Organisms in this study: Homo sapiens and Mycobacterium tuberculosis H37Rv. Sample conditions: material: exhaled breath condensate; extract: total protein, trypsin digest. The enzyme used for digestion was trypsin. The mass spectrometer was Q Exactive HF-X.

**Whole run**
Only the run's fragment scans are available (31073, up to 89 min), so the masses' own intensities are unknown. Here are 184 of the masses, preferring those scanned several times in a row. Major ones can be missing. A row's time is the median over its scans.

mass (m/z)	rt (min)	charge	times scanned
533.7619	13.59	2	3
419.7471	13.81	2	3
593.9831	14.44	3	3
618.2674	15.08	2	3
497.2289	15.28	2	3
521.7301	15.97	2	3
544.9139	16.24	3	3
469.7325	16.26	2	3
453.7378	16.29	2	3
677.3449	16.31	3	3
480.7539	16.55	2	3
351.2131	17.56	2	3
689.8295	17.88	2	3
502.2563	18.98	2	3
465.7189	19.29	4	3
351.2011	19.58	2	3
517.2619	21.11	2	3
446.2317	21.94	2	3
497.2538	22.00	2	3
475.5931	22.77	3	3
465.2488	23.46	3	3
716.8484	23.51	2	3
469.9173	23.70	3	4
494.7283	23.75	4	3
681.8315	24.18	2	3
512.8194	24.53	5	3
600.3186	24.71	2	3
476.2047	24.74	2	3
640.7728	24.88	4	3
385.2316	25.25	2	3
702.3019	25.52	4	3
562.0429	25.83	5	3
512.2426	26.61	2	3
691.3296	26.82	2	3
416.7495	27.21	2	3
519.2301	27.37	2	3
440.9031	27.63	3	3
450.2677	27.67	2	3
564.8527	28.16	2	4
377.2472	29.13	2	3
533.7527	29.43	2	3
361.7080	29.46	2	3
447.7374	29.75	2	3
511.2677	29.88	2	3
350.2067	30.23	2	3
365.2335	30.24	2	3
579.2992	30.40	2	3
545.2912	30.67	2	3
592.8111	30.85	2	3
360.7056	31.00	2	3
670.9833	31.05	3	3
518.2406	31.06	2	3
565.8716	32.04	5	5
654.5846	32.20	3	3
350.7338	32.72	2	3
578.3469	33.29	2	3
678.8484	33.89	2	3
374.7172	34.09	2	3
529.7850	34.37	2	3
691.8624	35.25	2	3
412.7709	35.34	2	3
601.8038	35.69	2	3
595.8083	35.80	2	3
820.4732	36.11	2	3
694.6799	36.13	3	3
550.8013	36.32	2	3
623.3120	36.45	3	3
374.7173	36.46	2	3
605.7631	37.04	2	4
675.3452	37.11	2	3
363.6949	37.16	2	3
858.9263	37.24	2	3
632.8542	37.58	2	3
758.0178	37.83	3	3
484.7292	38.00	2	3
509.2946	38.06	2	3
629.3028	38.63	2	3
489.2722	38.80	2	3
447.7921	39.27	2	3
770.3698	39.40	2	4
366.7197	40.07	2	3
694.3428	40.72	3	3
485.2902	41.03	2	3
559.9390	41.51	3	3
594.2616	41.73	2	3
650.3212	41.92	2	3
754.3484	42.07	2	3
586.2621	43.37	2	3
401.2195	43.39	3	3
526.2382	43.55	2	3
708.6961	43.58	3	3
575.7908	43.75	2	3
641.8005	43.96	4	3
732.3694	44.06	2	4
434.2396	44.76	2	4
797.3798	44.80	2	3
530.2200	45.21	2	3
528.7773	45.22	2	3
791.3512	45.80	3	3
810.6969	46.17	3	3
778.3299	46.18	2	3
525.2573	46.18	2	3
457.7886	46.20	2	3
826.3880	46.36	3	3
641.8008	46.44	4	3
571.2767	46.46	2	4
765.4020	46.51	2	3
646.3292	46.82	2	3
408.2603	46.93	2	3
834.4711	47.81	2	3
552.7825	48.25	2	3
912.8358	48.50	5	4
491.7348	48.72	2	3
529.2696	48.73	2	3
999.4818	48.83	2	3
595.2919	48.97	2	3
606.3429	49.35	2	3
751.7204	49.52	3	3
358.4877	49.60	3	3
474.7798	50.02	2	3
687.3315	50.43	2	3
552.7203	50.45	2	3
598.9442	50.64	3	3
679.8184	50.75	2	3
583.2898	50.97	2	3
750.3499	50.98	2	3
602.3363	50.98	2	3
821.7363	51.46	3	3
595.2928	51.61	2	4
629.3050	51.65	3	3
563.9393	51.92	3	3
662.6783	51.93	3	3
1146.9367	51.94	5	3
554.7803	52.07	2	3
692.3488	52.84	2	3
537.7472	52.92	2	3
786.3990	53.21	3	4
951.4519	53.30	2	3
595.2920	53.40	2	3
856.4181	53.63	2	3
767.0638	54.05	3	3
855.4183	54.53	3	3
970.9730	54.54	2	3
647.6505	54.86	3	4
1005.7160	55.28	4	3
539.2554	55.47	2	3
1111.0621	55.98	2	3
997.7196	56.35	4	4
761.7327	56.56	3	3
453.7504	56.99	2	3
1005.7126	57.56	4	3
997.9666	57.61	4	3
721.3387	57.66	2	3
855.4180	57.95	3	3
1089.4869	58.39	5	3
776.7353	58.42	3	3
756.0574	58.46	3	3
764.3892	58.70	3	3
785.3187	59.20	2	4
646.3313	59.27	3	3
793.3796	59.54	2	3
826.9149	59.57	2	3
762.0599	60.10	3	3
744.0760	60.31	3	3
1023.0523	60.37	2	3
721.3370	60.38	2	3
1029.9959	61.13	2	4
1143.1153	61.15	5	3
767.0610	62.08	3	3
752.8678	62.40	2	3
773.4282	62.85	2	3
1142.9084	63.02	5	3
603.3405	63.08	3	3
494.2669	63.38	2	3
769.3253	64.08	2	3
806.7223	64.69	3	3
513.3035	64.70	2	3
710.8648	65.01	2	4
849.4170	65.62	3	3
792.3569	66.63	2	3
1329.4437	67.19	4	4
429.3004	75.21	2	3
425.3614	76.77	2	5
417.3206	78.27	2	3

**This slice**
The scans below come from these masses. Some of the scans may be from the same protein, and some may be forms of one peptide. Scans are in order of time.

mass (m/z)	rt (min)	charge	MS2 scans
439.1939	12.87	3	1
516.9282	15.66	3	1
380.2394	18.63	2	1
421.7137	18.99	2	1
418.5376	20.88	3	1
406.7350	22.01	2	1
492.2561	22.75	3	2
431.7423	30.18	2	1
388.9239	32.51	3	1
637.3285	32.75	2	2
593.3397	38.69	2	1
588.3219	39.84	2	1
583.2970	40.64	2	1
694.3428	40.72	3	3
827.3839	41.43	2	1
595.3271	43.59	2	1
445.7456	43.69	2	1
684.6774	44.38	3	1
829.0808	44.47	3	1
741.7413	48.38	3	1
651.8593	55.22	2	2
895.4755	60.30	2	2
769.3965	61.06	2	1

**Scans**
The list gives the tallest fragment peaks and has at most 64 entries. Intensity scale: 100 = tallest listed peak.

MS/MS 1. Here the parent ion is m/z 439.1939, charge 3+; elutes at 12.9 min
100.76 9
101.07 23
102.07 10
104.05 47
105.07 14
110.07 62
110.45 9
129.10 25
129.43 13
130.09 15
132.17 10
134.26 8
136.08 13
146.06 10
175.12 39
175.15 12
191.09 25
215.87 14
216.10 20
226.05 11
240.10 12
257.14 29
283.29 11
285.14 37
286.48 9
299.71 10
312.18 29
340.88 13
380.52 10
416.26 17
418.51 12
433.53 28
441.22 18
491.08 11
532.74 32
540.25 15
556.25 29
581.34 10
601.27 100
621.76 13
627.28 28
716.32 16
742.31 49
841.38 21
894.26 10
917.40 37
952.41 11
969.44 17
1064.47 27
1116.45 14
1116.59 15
Sequence: MSQQVDADEHR
Match confidence: 99%
Other possibilities: none
Peak identities: {"y1": 175.12, "y2": 312.18, "y3": 441.22, "y4": 556.25, "y5": 627.28, "y6": 742.31, "y7": 841.38, "y8": 969.44, "y8-NH3": 952.41, "y9-H2O++": 540.25, "a2": 191.09, "imm Q": 101.07, "imm M": 104.05, "imm H": 110.07}

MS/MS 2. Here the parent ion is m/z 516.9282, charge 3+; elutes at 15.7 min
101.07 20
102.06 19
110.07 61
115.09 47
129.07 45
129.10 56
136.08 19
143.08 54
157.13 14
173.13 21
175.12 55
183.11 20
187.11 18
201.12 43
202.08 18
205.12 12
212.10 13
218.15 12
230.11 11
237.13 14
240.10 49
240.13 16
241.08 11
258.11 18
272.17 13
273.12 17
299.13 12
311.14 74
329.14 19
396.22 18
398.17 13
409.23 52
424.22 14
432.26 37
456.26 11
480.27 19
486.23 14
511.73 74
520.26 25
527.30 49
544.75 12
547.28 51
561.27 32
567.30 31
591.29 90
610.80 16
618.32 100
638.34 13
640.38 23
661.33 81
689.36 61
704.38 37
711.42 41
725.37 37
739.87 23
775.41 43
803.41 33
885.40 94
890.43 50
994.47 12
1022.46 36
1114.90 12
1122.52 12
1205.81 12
Sequence: AGVTVVHC(cam)SASAPHR
Match confidence: 99%
Other possibilities: none
Peak identities: {"y1": 175.12, "y3": 409.23, "y3++": 205.12, "y4": 480.27, "y5": 567.30, "y6": 638.34, "y7": 725.37, "y8": 885.40, "y9": 1022.46, "y9++": 511.73, "y10++": 561.27, "y11++": 610.80, "y12++": 661.33, "b2": 129.07, "a2": 101.07, "imm H": 110.07}
Likely co-fragmented peptide: AASNAADSLGR [z=2] - b2 143.08, b3 230.11, y4 432.26, b6 486.23, y5 547.28, y6 618.32, y7 689.36, y8 803.41, y9 890.43

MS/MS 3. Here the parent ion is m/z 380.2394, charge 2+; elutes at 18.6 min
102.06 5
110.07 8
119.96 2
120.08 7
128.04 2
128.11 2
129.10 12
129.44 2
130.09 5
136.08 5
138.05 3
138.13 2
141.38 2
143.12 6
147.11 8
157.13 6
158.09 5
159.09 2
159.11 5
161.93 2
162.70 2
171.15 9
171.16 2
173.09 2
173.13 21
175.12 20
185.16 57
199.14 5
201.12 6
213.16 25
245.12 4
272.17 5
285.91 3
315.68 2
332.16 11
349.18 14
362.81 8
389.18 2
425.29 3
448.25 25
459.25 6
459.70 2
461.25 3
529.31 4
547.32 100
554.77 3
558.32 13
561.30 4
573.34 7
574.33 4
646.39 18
Sequence: IVVVSSR
Match confidence: 98%
Other possibilities: none
Peak identities: {"y1": 175.12, "y3": 349.18, "y4": 448.25, "y5": 547.32, "y6": 646.39, "b2": 213.16, "y1-NH3": 158.09, "y2-NH3": 245.12, "y3-NH3": 332.16, "y5-H2O": 529.31, "a2": 185.16, "internal VV-CO": 171.15, "internal VV": 199.14}

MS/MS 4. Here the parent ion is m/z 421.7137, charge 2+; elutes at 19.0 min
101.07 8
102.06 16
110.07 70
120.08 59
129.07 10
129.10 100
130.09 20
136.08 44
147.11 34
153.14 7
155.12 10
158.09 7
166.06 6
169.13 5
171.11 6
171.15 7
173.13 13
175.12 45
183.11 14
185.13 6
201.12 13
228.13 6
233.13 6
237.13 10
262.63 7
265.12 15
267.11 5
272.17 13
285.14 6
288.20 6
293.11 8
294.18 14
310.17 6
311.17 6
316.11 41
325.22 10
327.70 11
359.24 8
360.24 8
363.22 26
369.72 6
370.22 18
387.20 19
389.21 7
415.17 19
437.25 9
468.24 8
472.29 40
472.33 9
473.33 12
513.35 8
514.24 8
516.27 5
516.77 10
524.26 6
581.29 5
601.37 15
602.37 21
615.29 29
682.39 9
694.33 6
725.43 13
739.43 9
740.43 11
Sequence: AGVTVVHC(cam)
Match confidence: 75%
Other possibilities: none
Peak identities: {"y2": 316.11, "y3": 415.17, "y4": 514.24, "y5": 615.29, "b2": 129.07, "b3": 228.13, "b4-H2O": 311.17, "a2": 101.07, "imm H": 110.07}

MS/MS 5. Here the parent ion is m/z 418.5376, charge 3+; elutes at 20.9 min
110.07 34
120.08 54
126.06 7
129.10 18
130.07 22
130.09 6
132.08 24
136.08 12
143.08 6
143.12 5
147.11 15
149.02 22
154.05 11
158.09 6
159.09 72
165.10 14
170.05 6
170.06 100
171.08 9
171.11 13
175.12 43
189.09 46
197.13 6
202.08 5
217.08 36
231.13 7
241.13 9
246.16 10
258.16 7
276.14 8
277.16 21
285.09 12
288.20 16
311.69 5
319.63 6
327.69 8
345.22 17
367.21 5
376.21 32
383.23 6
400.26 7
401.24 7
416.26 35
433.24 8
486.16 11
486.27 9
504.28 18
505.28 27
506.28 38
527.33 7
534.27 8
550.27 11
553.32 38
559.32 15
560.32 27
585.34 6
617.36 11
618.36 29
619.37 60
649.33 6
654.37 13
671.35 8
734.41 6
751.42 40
Sequence: WDSNPTHAGLR
Match confidence: 99%
Other possibilities: none
Peak identities: {"y1": 175.12, "y2": 288.20, "y3": 345.22, "y4": 416.26, "y5": 553.32, "y5++": 277.16, "y6": 654.37, "y6++": 327.69, "y7": 751.42, "y7++": 376.21, "y8++": 433.24, "y10++": 534.27, "y1-NH3": 158.09, "y7-H2O++": 367.21, "b4-NH3": 486.16, "imm H": 110.07, "imm W": 159.09}

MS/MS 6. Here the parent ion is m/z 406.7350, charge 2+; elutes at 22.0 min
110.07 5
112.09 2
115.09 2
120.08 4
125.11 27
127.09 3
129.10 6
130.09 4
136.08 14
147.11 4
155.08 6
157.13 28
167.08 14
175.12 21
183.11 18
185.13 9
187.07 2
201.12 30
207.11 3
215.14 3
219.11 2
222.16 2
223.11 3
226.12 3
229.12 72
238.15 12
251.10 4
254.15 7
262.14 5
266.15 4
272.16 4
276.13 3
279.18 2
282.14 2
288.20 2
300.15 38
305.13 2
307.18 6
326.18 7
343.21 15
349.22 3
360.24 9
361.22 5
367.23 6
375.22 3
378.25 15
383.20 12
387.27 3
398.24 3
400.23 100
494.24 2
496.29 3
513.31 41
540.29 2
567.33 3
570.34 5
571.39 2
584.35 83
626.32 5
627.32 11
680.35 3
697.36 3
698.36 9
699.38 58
Sequence: LDALGPAR
Match confidence: 99%
Other possibilities: none
Peak identities: {"y1": 175.12, "y3": 343.21, "y4": 400.23, "y5": 513.31, "y6": 584.35, "y7": 699.38, "b2": 229.12, "b3": 300.15, "y3-NH3": 326.18, "y4-NH3": 383.20, "y5-NH3": 496.29, "y6-NH3": 567.33, "b3-H2O": 282.14, "a2": 201.12, "a3": 272.16, "internal GP-CO": 127.09, "internal GP": 155.08, "internal AL-CO": 157.13, "internal AL": 185.13, "internal DA": 187.07, "internal GPA": 226.12, "imm R-NH3": 112.09}

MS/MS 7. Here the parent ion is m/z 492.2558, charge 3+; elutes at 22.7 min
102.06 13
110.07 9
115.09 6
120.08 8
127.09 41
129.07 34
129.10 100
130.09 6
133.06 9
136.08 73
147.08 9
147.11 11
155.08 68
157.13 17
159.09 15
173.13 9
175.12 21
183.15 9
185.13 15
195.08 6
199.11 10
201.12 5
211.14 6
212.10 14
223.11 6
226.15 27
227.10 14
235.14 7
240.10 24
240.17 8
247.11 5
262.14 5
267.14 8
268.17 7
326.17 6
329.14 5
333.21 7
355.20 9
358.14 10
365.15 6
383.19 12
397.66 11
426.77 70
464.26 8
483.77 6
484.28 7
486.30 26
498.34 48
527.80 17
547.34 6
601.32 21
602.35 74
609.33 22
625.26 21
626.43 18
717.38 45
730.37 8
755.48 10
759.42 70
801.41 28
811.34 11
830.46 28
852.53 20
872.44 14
Sequence: EQYSDPEKPILR
Match confidence: 99%
Other possibilities: none
Peak identities: {"y1": 175.12, "y4": 498.34, "y5": 626.43, "y6": 755.48, "y7": 852.53, "y7++": 426.77, "y8++": 484.28, "y9++": 527.80, "y10++": 609.33, "b2-H2O": 240.10, "a1": 102.06, "internal PEK": 355.20, "imm Y": 136.08}

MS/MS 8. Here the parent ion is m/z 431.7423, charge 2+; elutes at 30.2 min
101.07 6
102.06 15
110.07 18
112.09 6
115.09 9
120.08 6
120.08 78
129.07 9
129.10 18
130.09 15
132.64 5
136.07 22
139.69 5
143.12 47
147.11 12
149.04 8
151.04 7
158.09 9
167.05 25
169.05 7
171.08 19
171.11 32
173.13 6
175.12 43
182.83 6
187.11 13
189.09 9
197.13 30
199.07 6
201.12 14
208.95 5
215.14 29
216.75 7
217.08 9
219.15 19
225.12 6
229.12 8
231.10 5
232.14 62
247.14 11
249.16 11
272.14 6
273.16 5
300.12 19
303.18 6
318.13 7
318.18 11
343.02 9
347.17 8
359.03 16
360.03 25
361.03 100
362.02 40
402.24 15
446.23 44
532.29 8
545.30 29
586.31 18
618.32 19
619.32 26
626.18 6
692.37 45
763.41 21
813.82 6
Sequence: VAFVVDGR
Match confidence: 99%
Other possibilities: none
Peak identities: {"y1": 175.12, "y2": 232.14, "y3": 347.17, "y4": 446.23, "y5": 545.30, "y5++": 273.16, "y6": 692.37, "y7": 763.41, "b2": 171.11, "b3": 318.18, "y1-NH3": 158.09, "a2": 143.12, "imm R-NH3": 112.09, "imm F": 120.08}

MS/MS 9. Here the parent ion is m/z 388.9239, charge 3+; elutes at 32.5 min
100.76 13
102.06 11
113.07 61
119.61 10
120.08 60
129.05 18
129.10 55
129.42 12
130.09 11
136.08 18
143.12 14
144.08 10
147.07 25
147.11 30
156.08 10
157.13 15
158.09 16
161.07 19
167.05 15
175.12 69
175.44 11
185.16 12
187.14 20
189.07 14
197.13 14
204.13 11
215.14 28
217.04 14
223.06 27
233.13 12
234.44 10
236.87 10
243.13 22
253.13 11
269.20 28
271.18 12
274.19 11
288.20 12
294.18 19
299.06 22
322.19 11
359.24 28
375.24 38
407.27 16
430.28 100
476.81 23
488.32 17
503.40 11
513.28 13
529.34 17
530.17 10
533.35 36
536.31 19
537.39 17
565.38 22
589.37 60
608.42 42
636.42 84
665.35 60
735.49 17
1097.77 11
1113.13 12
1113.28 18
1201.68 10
Sequence: VLRPVAVAALR
Match confidence: 99%
Other possibilities: none
Peak identities: {"y1": 175.12, "y2": 288.20, "y3": 359.24, "y4": 430.28, "y5": 529.34, "y9++": 476.81, "y10++": 533.35, "b5": 565.38, "b6": 636.42, "b7": 735.49, "y1-NH3": 158.09, "y2-NH3": 271.18, "b5-H2O++": 274.19, "a2": 185.16, "a5": 537.39, "a6": 608.42}

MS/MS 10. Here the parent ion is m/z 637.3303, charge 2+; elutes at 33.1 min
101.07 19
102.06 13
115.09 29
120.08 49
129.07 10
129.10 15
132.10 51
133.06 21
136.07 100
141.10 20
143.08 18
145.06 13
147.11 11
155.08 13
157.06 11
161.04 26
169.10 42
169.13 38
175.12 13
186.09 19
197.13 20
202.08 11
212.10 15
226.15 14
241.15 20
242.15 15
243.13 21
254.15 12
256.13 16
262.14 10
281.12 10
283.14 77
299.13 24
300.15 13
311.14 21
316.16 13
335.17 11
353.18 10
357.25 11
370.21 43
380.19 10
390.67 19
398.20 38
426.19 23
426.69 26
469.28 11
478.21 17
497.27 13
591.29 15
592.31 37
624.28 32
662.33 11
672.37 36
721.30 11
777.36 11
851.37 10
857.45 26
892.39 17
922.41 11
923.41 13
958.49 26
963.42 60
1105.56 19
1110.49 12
Sequence: PAFTGQPTDALR
Match confidence: 80%
Other possibilities: none
Peak identities: {"y1": 175.12, "y6": 672.37, "y8": 857.45, "y9": 958.49, "y10": 1105.56, "b2": 169.10, "b3": 316.16, "a2": 141.10, "imm Q": 101.07, "imm F": 120.08}

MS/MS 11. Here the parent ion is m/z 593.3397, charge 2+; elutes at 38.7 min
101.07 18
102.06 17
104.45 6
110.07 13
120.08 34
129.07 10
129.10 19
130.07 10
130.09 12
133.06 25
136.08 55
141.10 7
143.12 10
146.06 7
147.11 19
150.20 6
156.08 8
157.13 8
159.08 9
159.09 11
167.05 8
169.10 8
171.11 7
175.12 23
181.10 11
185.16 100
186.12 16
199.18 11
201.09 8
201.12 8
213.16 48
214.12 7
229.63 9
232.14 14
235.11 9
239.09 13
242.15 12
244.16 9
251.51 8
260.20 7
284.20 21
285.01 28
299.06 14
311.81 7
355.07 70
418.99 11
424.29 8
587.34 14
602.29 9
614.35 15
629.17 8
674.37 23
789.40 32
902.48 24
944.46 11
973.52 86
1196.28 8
Sequence: IVALDSPTELK
Match confidence: 99%
Other possibilities: none
Peak identities: {"y1": 147.11, "y2": 260.20, "y5": 587.34, "y6": 674.37, "y7": 789.40, "y8": 902.48, "y9": 973.52, "b2": 213.16, "b3": 284.20, "y1-H2O": 129.10, "y1-NH3": 130.09, "a2": 185.16, "imm E": 102.06}

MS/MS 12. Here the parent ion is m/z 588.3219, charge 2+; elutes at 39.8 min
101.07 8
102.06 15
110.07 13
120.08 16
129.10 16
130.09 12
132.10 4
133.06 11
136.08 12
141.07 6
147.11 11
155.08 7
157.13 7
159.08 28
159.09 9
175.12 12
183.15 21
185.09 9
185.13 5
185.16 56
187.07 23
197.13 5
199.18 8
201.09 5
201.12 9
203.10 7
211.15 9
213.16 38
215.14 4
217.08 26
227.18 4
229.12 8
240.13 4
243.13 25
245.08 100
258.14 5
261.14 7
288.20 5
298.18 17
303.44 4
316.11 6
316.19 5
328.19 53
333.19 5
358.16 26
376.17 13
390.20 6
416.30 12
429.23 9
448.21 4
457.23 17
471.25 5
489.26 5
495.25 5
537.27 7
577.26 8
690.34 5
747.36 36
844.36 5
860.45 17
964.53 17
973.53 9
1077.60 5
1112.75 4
Sequence: TTLLGIEDASR
Match confidence: 90%
Other possibilities: none
Peak identities: {"y1": 175.12, "y3": 333.19, "y4": 448.21, "y5": 577.26, "y6": 690.34, "y7": 747.36, "y8": 860.45, "y9": 973.53, "b2": 203.10, "b3": 316.19, "b2-H2O": 185.09, "b3-H2O": 298.18, "imm E": 102.06}

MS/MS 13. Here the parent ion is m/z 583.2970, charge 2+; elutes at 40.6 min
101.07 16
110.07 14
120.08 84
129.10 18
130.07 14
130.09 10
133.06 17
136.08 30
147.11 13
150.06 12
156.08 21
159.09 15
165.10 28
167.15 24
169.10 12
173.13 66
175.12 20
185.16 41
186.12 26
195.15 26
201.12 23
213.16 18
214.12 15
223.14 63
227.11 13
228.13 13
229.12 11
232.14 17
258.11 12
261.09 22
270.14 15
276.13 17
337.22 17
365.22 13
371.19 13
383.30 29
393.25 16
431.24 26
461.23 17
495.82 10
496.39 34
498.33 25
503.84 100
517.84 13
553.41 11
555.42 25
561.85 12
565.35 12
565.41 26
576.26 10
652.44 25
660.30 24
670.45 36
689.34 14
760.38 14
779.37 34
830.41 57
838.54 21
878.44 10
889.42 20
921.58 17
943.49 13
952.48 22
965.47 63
Sequence: TVSVSTLMDGR
Match confidence: 99%
Other possibilities: none
Peak identities: {"y1": 175.12, "y2": 232.14, "y7": 779.37, "y8": 878.44, "y9": 965.47, "b2": 201.12, "b3-H2O": 270.14, "a2": 173.13}

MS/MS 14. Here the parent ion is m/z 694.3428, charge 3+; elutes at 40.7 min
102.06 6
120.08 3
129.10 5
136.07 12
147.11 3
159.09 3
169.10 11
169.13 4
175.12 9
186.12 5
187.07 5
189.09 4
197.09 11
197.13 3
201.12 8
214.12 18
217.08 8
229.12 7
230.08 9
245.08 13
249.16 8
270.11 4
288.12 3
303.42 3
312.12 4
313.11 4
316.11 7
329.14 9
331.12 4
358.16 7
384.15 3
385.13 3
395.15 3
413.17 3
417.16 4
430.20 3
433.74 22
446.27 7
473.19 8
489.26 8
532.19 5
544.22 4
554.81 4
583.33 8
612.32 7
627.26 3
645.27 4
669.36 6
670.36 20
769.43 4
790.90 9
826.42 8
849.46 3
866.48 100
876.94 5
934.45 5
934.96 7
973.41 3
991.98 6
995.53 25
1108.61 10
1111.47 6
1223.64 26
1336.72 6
Sequence: VNDTADEIDLEPVSHSALR
Match confidence: 99%
Other possibilities: none
Peak identities: {"y1": 175.12, "y4": 446.27, "y5": 583.33, "y6": 670.36, "y7": 769.43, "y8": 866.48, "y8++": 433.74, "y9": 995.53, "y10": 1108.61, "y10++": 554.81, "y11": 1223.64, "y11++": 612.32, "y12": 1336.72, "y14++": 790.90, "y15++": 826.42, "y16++": 876.94, "y17++": 934.45, "b2": 214.12, "b3": 329.14, "b4": 430.20, "b9": 973.41, "y8-NH3": 849.46, "y9-H2O++": 489.26, "b2-NH3": 197.09, "b3-NH3": 312.12, "b4-NH3": 413.17, "a2": 186.12, "internal PV-CO": 169.13, "internal AD": 187.07, "internal DT-CO": 189.09, "internal PV": 197.13, "internal ID-CO": 201.12, "internal DT": 217.08, "internal ID": 229.12, "internal ND": 230.08, "internal DE": 245.08, "internal DTA-H2O": 270.11, "internal DTA": 288.12, "internal NDT-H2O": 313.11, "internal ADE": 316.11, "internal NDT": 331.12, "internal DEI": 358.16, "internal TADE": 417.16, "internal DEID": 473.19, "imm E": 102.06, "y17++ M+1": 934.96}

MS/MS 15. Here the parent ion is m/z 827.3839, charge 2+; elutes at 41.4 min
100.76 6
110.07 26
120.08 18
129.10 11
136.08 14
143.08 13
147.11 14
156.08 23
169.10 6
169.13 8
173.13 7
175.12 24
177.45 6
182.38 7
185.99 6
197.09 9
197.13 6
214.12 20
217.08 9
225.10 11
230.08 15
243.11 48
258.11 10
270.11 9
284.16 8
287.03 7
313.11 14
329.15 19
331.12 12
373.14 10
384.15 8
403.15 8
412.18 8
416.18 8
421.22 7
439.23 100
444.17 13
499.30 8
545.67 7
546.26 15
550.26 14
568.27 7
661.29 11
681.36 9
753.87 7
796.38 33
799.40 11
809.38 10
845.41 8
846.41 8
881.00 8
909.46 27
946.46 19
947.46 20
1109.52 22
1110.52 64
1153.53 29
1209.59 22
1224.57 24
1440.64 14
Compared with scan 14, this peptide measures about 427.25 Da lighter. Shared peaks include scan 14's b2 and b3. Shifted by that mass: scan 14's y5 to 156.08 (y1 here), y6 to 243.11 (y2 here), y8 to 439.23 (y4 here), y9 to 568.27 (y5 here), y10 to 681.36 (y6 here).
Sequence: VNDTADEIDLEPVSH
Match confidence: 99%
Other possibilities: none
Peak identities: {"y1": 156.08, "y2": 243.11, "y4": 439.23, "y5": 568.27, "y6": 681.36, "y7": 796.38, "y8": 909.46, "y10": 1153.53, "y11": 1224.57, "y13": 1440.64, "b2": 214.12, "b3": 329.15, "y2-H2O": 225.10, "y4-H2O": 421.22, "y5-H2O": 550.26, "b2-NH3": 197.09, "b4-H2O": 412.18, "internal PV-CO": 169.13, "internal PV": 197.13, "internal DT": 217.08, "internal ND": 230.08, "internal PVS": 284.16, "internal NDT-H2O": 313.11, "internal NDT": 331.12, "internal DTAD": 403.15, "imm H": 110.07}

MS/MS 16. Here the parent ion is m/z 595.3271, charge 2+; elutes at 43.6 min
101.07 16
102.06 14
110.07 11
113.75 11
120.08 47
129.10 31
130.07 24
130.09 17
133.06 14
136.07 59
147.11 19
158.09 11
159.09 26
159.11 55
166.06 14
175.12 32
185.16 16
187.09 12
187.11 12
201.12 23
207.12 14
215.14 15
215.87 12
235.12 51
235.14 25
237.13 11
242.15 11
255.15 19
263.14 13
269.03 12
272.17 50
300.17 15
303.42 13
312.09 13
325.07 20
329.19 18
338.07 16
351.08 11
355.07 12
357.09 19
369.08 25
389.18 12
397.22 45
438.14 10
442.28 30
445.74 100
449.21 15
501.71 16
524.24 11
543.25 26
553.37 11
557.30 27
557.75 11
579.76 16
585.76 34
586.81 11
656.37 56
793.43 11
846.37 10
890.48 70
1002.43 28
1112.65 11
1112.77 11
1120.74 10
Sequence: WLPHVDIPGR
Match confidence: 99%
Other possibilities: none
Peak identities: {"y1": 175.12, "y3": 329.19, "y4": 442.28, "y5": 557.30, "y6": 656.37, "y7": 793.43, "y8": 890.48, "y8++": 445.74, "b2": 300.17, "b3": 397.22, "y1-NH3": 158.09, "a2": 272.17, "parent-NH3++": 586.81, "internal PHVD": 449.21, "imm H": 110.07, "imm W": 159.09}

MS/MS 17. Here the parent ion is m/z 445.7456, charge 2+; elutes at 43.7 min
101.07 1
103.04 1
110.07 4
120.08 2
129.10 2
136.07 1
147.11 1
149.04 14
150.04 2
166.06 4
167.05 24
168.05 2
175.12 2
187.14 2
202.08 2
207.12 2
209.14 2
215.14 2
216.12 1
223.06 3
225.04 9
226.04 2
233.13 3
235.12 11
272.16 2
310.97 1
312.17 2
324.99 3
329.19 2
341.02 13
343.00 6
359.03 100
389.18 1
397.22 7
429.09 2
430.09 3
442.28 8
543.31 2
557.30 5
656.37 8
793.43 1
Against scan 16, this peptide measures about 299.16 Da lighter. Shared peaks include that scan's y1, y3, y4, y5, y6 and y7.
Sequence: PHVDIPGR
Match confidence: 99%
Other possibilities: none
Peak identities: {"y1": 175.12, "y3": 329.19, "y4": 442.28, "y5": 557.30, "y6": 656.37, "y7": 793.43, "y7++": 397.22, "b2": 235.12, "y3-NH3": 312.17, "a2": 207.12, "imm H": 110.07}

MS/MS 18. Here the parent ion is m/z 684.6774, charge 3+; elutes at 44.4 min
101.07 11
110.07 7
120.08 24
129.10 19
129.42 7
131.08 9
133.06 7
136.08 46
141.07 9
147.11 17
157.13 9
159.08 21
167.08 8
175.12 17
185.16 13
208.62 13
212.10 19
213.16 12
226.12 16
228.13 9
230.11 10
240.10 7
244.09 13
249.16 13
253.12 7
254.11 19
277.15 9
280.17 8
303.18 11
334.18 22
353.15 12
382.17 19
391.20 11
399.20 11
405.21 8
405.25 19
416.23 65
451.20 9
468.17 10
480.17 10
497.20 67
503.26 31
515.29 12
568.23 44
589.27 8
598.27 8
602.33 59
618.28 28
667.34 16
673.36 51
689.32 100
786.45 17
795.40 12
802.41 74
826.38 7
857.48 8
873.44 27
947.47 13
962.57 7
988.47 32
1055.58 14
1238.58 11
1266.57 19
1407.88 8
Sequence: ASALW(diox)SHPDPTALASVPGSR
Match confidence: 80%
Other possibilities: none
Peak identities: {"y1": 175.12, "y4": 416.23, "y4++": 208.62, "y5": 515.29, "y6": 602.33, "y7": 673.36, "y8": 786.45, "y9": 857.48, "y11": 1055.58, "y18++": 947.47, "b2": 159.08, "b3": 230.11, "b11++": 598.27, "b12": 1266.57, "y4-NH3": 399.20, "b2-H2O": 141.07, "b3-H2O": 212.10, "b11-H2O++": 589.27, "a2": 131.08, "a12": 1238.58, "imm H": 110.07}

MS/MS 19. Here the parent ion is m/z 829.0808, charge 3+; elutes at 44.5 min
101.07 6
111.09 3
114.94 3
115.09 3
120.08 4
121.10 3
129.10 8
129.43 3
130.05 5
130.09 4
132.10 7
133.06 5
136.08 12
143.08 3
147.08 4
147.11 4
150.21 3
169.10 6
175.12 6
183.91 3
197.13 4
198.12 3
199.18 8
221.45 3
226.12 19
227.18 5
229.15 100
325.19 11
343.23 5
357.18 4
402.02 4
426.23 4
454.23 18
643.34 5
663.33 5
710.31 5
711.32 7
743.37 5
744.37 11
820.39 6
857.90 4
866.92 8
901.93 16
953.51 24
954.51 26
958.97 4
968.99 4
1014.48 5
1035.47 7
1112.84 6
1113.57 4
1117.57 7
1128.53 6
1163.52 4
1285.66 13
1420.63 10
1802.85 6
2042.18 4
Sequence: KEHADEPEVQEQPTLAPQVEPL at M+1
Match confidence: 90%
Other possibilities: none
Peak identities: {"y1": 132.10, "y2": 229.15, "b6": 710.31, "b9": 1035.47, "b10": 1163.52, "b12": 1420.63, "b16": 1802.85, "b16++": 901.93, "b18++": 1014.48, "b20++": 1128.53, "b15-NH3++": 857.90, "internal PQV": 325.19, "internal PEVQ": 454.23, "imm Q": 101.07}

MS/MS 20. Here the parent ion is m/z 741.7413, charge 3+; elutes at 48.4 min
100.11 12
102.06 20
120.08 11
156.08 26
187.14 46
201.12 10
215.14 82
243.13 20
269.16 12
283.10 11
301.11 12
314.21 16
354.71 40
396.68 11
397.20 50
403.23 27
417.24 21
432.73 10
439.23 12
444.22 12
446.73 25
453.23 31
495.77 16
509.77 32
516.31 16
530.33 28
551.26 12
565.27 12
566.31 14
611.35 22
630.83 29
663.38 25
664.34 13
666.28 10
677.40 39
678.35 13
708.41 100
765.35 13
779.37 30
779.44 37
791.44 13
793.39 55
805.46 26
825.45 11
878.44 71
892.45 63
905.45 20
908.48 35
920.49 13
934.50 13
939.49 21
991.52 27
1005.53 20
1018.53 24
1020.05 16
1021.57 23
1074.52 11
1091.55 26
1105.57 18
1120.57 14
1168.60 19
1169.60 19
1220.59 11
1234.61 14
Sequence: LAPPSSHQGTIIIEAPPELPR
Match confidence: 90%
Other possibilities: none
Peak identities: {"y5": 611.35, "y6": 708.41, "y6++": 354.71, "y7": 779.44, "y8": 908.48, "y9": 1021.57, "y19++": 1020.05, "imm E": 102.06}
Likely co-fragmented peptide: LGEHNIEVLEGNEQFINAAK [z=3] - y4 403.23, y5 516.31, b5 551.26, y6 663.38, b6 664.34, y7 791.44, b7 793.39, b8 892.45, y8 920.49, b9 1005.53, y10 1091.55, y11 1220.59

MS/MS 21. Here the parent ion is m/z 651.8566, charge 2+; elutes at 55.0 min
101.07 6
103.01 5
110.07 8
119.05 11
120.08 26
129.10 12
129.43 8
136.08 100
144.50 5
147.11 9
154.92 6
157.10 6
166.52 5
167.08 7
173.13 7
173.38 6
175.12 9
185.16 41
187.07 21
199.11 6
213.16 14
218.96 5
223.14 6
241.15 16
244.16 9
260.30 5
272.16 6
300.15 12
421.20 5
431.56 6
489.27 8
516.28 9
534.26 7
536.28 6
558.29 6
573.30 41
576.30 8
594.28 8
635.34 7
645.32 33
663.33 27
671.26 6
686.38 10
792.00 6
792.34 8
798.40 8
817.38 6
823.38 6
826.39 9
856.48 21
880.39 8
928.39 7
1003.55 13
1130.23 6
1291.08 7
Sequence: GEIFGLLGPSGAGK
Match confidence: 99%
Other possibilities: none
Peak identities: {"y1": 147.11, "y6": 516.28, "y7": 573.30, "y8": 686.38, "y10": 856.48, "y11": 1003.55, "b2": 187.07, "b3": 300.15, "y1-H2O": 129.10, "a3": 272.16, "imm F": 120.08}

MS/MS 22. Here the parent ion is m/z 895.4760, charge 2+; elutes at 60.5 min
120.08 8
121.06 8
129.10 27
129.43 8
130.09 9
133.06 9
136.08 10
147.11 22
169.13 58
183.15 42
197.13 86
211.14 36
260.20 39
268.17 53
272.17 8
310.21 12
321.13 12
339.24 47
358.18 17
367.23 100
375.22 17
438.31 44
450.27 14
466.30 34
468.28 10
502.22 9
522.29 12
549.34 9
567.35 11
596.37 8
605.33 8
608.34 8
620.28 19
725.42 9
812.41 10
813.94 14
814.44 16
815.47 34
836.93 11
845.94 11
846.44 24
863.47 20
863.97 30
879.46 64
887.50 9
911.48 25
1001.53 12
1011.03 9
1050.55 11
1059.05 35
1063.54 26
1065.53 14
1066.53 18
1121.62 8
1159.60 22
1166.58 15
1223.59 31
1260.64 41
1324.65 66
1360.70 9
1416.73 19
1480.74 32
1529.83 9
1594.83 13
Sequence: VPIGVTGTGEPLM(ox)FDLK
Match confidence: 99%
Other possibilities: none
Peak identities: {"y1": 147.11, "y2": 260.20, "y3": 375.22, "y4": 522.29, "y7": 879.46, "y9": 1065.53, "y10": 1166.58, "y11": 1223.59, "y12": 1324.65, "y14": 1480.74, "y16++": 845.94, "b2": 197.13, "b3": 310.21, "b4": 367.23, "b5": 466.30, "b6": 567.35, "b8": 725.42, "b10": 911.48, "b12": 1121.62, "y1-H2O": 129.10, "y1-NH3": 130.09, "y5-CH4SO": 605.33, "y7-CH4SO": 815.47, "y9-CH4SO": 1001.53, "y11-CH4SO": 1159.60, "y12-CH4SO": 1260.64, "y14-CH4SO": 1416.73, "y15-CH4SO": 1529.83, "y16-CH4SO++": 813.94, "y16-H2O++": 836.93, "b6-H2O": 549.34, "a2": 169.13, "a4": 339.24, "a5": 438.31, "parent-CH4SO++": 863.47, "internal PI-CO": 183.15, "internal PI": 211.14, "internal PIG": 268.17, "internal PLM(ox)": 358.18, "internal PIGVT": 468.28, "internal PLM(ox)FD": 620.28, "imm F": 120.08, "y16-CH4SO++ M+1": 814.44, "parent-CH4SO++ M+1": 863.97, "y9 M+1": 1066.53}

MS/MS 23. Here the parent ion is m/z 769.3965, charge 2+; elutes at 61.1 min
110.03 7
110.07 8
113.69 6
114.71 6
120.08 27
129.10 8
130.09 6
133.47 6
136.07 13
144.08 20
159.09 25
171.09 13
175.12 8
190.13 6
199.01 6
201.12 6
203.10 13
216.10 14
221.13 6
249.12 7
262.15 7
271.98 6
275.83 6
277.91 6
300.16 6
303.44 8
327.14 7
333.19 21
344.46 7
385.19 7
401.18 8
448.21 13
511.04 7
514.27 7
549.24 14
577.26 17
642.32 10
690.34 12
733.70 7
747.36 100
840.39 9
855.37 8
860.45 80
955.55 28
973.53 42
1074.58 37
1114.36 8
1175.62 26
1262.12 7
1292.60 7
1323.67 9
Against scan 12, this peptide measures about 362.15 Da heavier. Recurring here: scan 12's y1, y3, y4, y5, y6, y7, y8 and y9.
Sequence: GASFTTLLGIEDASR
Match confidence: 99%
Other possibilities: none
Peak identities: {"y1": 175.12, "y2": 262.15, "y3": 333.19, "y4": 448.21, "y5": 577.26, "y6": 690.34, "y7": 747.36, "y8": 860.45, "y9": 973.53, "y10": 1074.58, "y11": 1175.62, "b3": 216.10, "internal TT": 203.10, "internal FT-CO": 221.13, "internal FT": 249.12, "internal GIE": 300.16, "imm F": 120.08}

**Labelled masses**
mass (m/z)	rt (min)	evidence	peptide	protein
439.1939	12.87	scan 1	MSQQVDADEHR	espD
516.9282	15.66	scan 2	AGVTVVHC(cam)SASAPHR	eccC3
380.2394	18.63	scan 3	IVVVSSR	mog
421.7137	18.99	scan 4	AGVTVVHC(cam) (uncertain)	eccC3, if the peptide is right
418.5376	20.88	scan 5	WDSNPTHAGLR	eccC3
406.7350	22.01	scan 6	LDALGPAR	eccC3
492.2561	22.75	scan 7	EQYSDPEKPILR	eccC3
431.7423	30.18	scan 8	VAFVVDGR	Rv2688c (or a close relative)
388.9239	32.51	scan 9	VLRPVAVAALR	Probable conserved transmembrane protein (I6X7Z3)
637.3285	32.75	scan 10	PAFTGQPTDALR (uncertain)	eccC3, if the peptide is right
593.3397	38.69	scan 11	IVALDSPTELK	Rv2688c (or a close relative)
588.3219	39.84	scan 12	TTLLGIEDASR	eccC3
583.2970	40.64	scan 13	TVSVSTLMDGR	espD
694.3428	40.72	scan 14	VNDTADEIDLEPVSHSALR	eccC3
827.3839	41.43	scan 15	VNDTADEIDLEPVSH	eccC3
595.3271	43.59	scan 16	WLPHVDIPGR	eccC3
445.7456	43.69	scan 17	PHVDIPGR	eccC3
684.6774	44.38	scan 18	ASALW(diox)SHPDPTALASVPGSR (uncertain)	eccC3, if the peptide is right
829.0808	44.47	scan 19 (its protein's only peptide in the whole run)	KEHADEPEVQEQPTLAPQVEPL at M+1	Rv1410c (rests on one peptide)
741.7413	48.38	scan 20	LAPPSSHQGTIIIEAPPELPR	eccC3
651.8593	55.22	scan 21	GEIFGLLGPSGAGK	Rv2688c (or a close relative)
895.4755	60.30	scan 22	VPIGVTGTGEPLM(ox)FDLK	eccC3
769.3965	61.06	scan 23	GASFTTLLGIEDASR	eccC3

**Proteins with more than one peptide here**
- Scans 1 and 13: 2 peptides of ESX-1 secretion-associated protein EspD (espD, P9WJD5, Mycobacterium tuberculosis). These scans cover residues 73-83 and 128-138 of its 184 residues.
- Scans 2, 5, 6, 7, 12, 14, 15, 16, 17, 20, 22 and 23: 12 peptides of ESX-3 secretion system protein EccC3 (eccC3, P9WNA9, Mycobacterium tuberculosis). These scans cover residues 12-32, 173-191, 263-280, 335-361, 400-410, 416-430 and 448-464 of its 1330 residues. Scans 4, 10 and 18 may belong here too.
- Scans 8, 11 and 21: 3 peptides of Fluoroquinolones export ATP-binding protein Rv2688c (Rv2688c, P9WQL7, Mycobacterium tuberculosis). These scans cover residues 45-58 and 216-234 of its 301 residues. Each could also come from a close relative.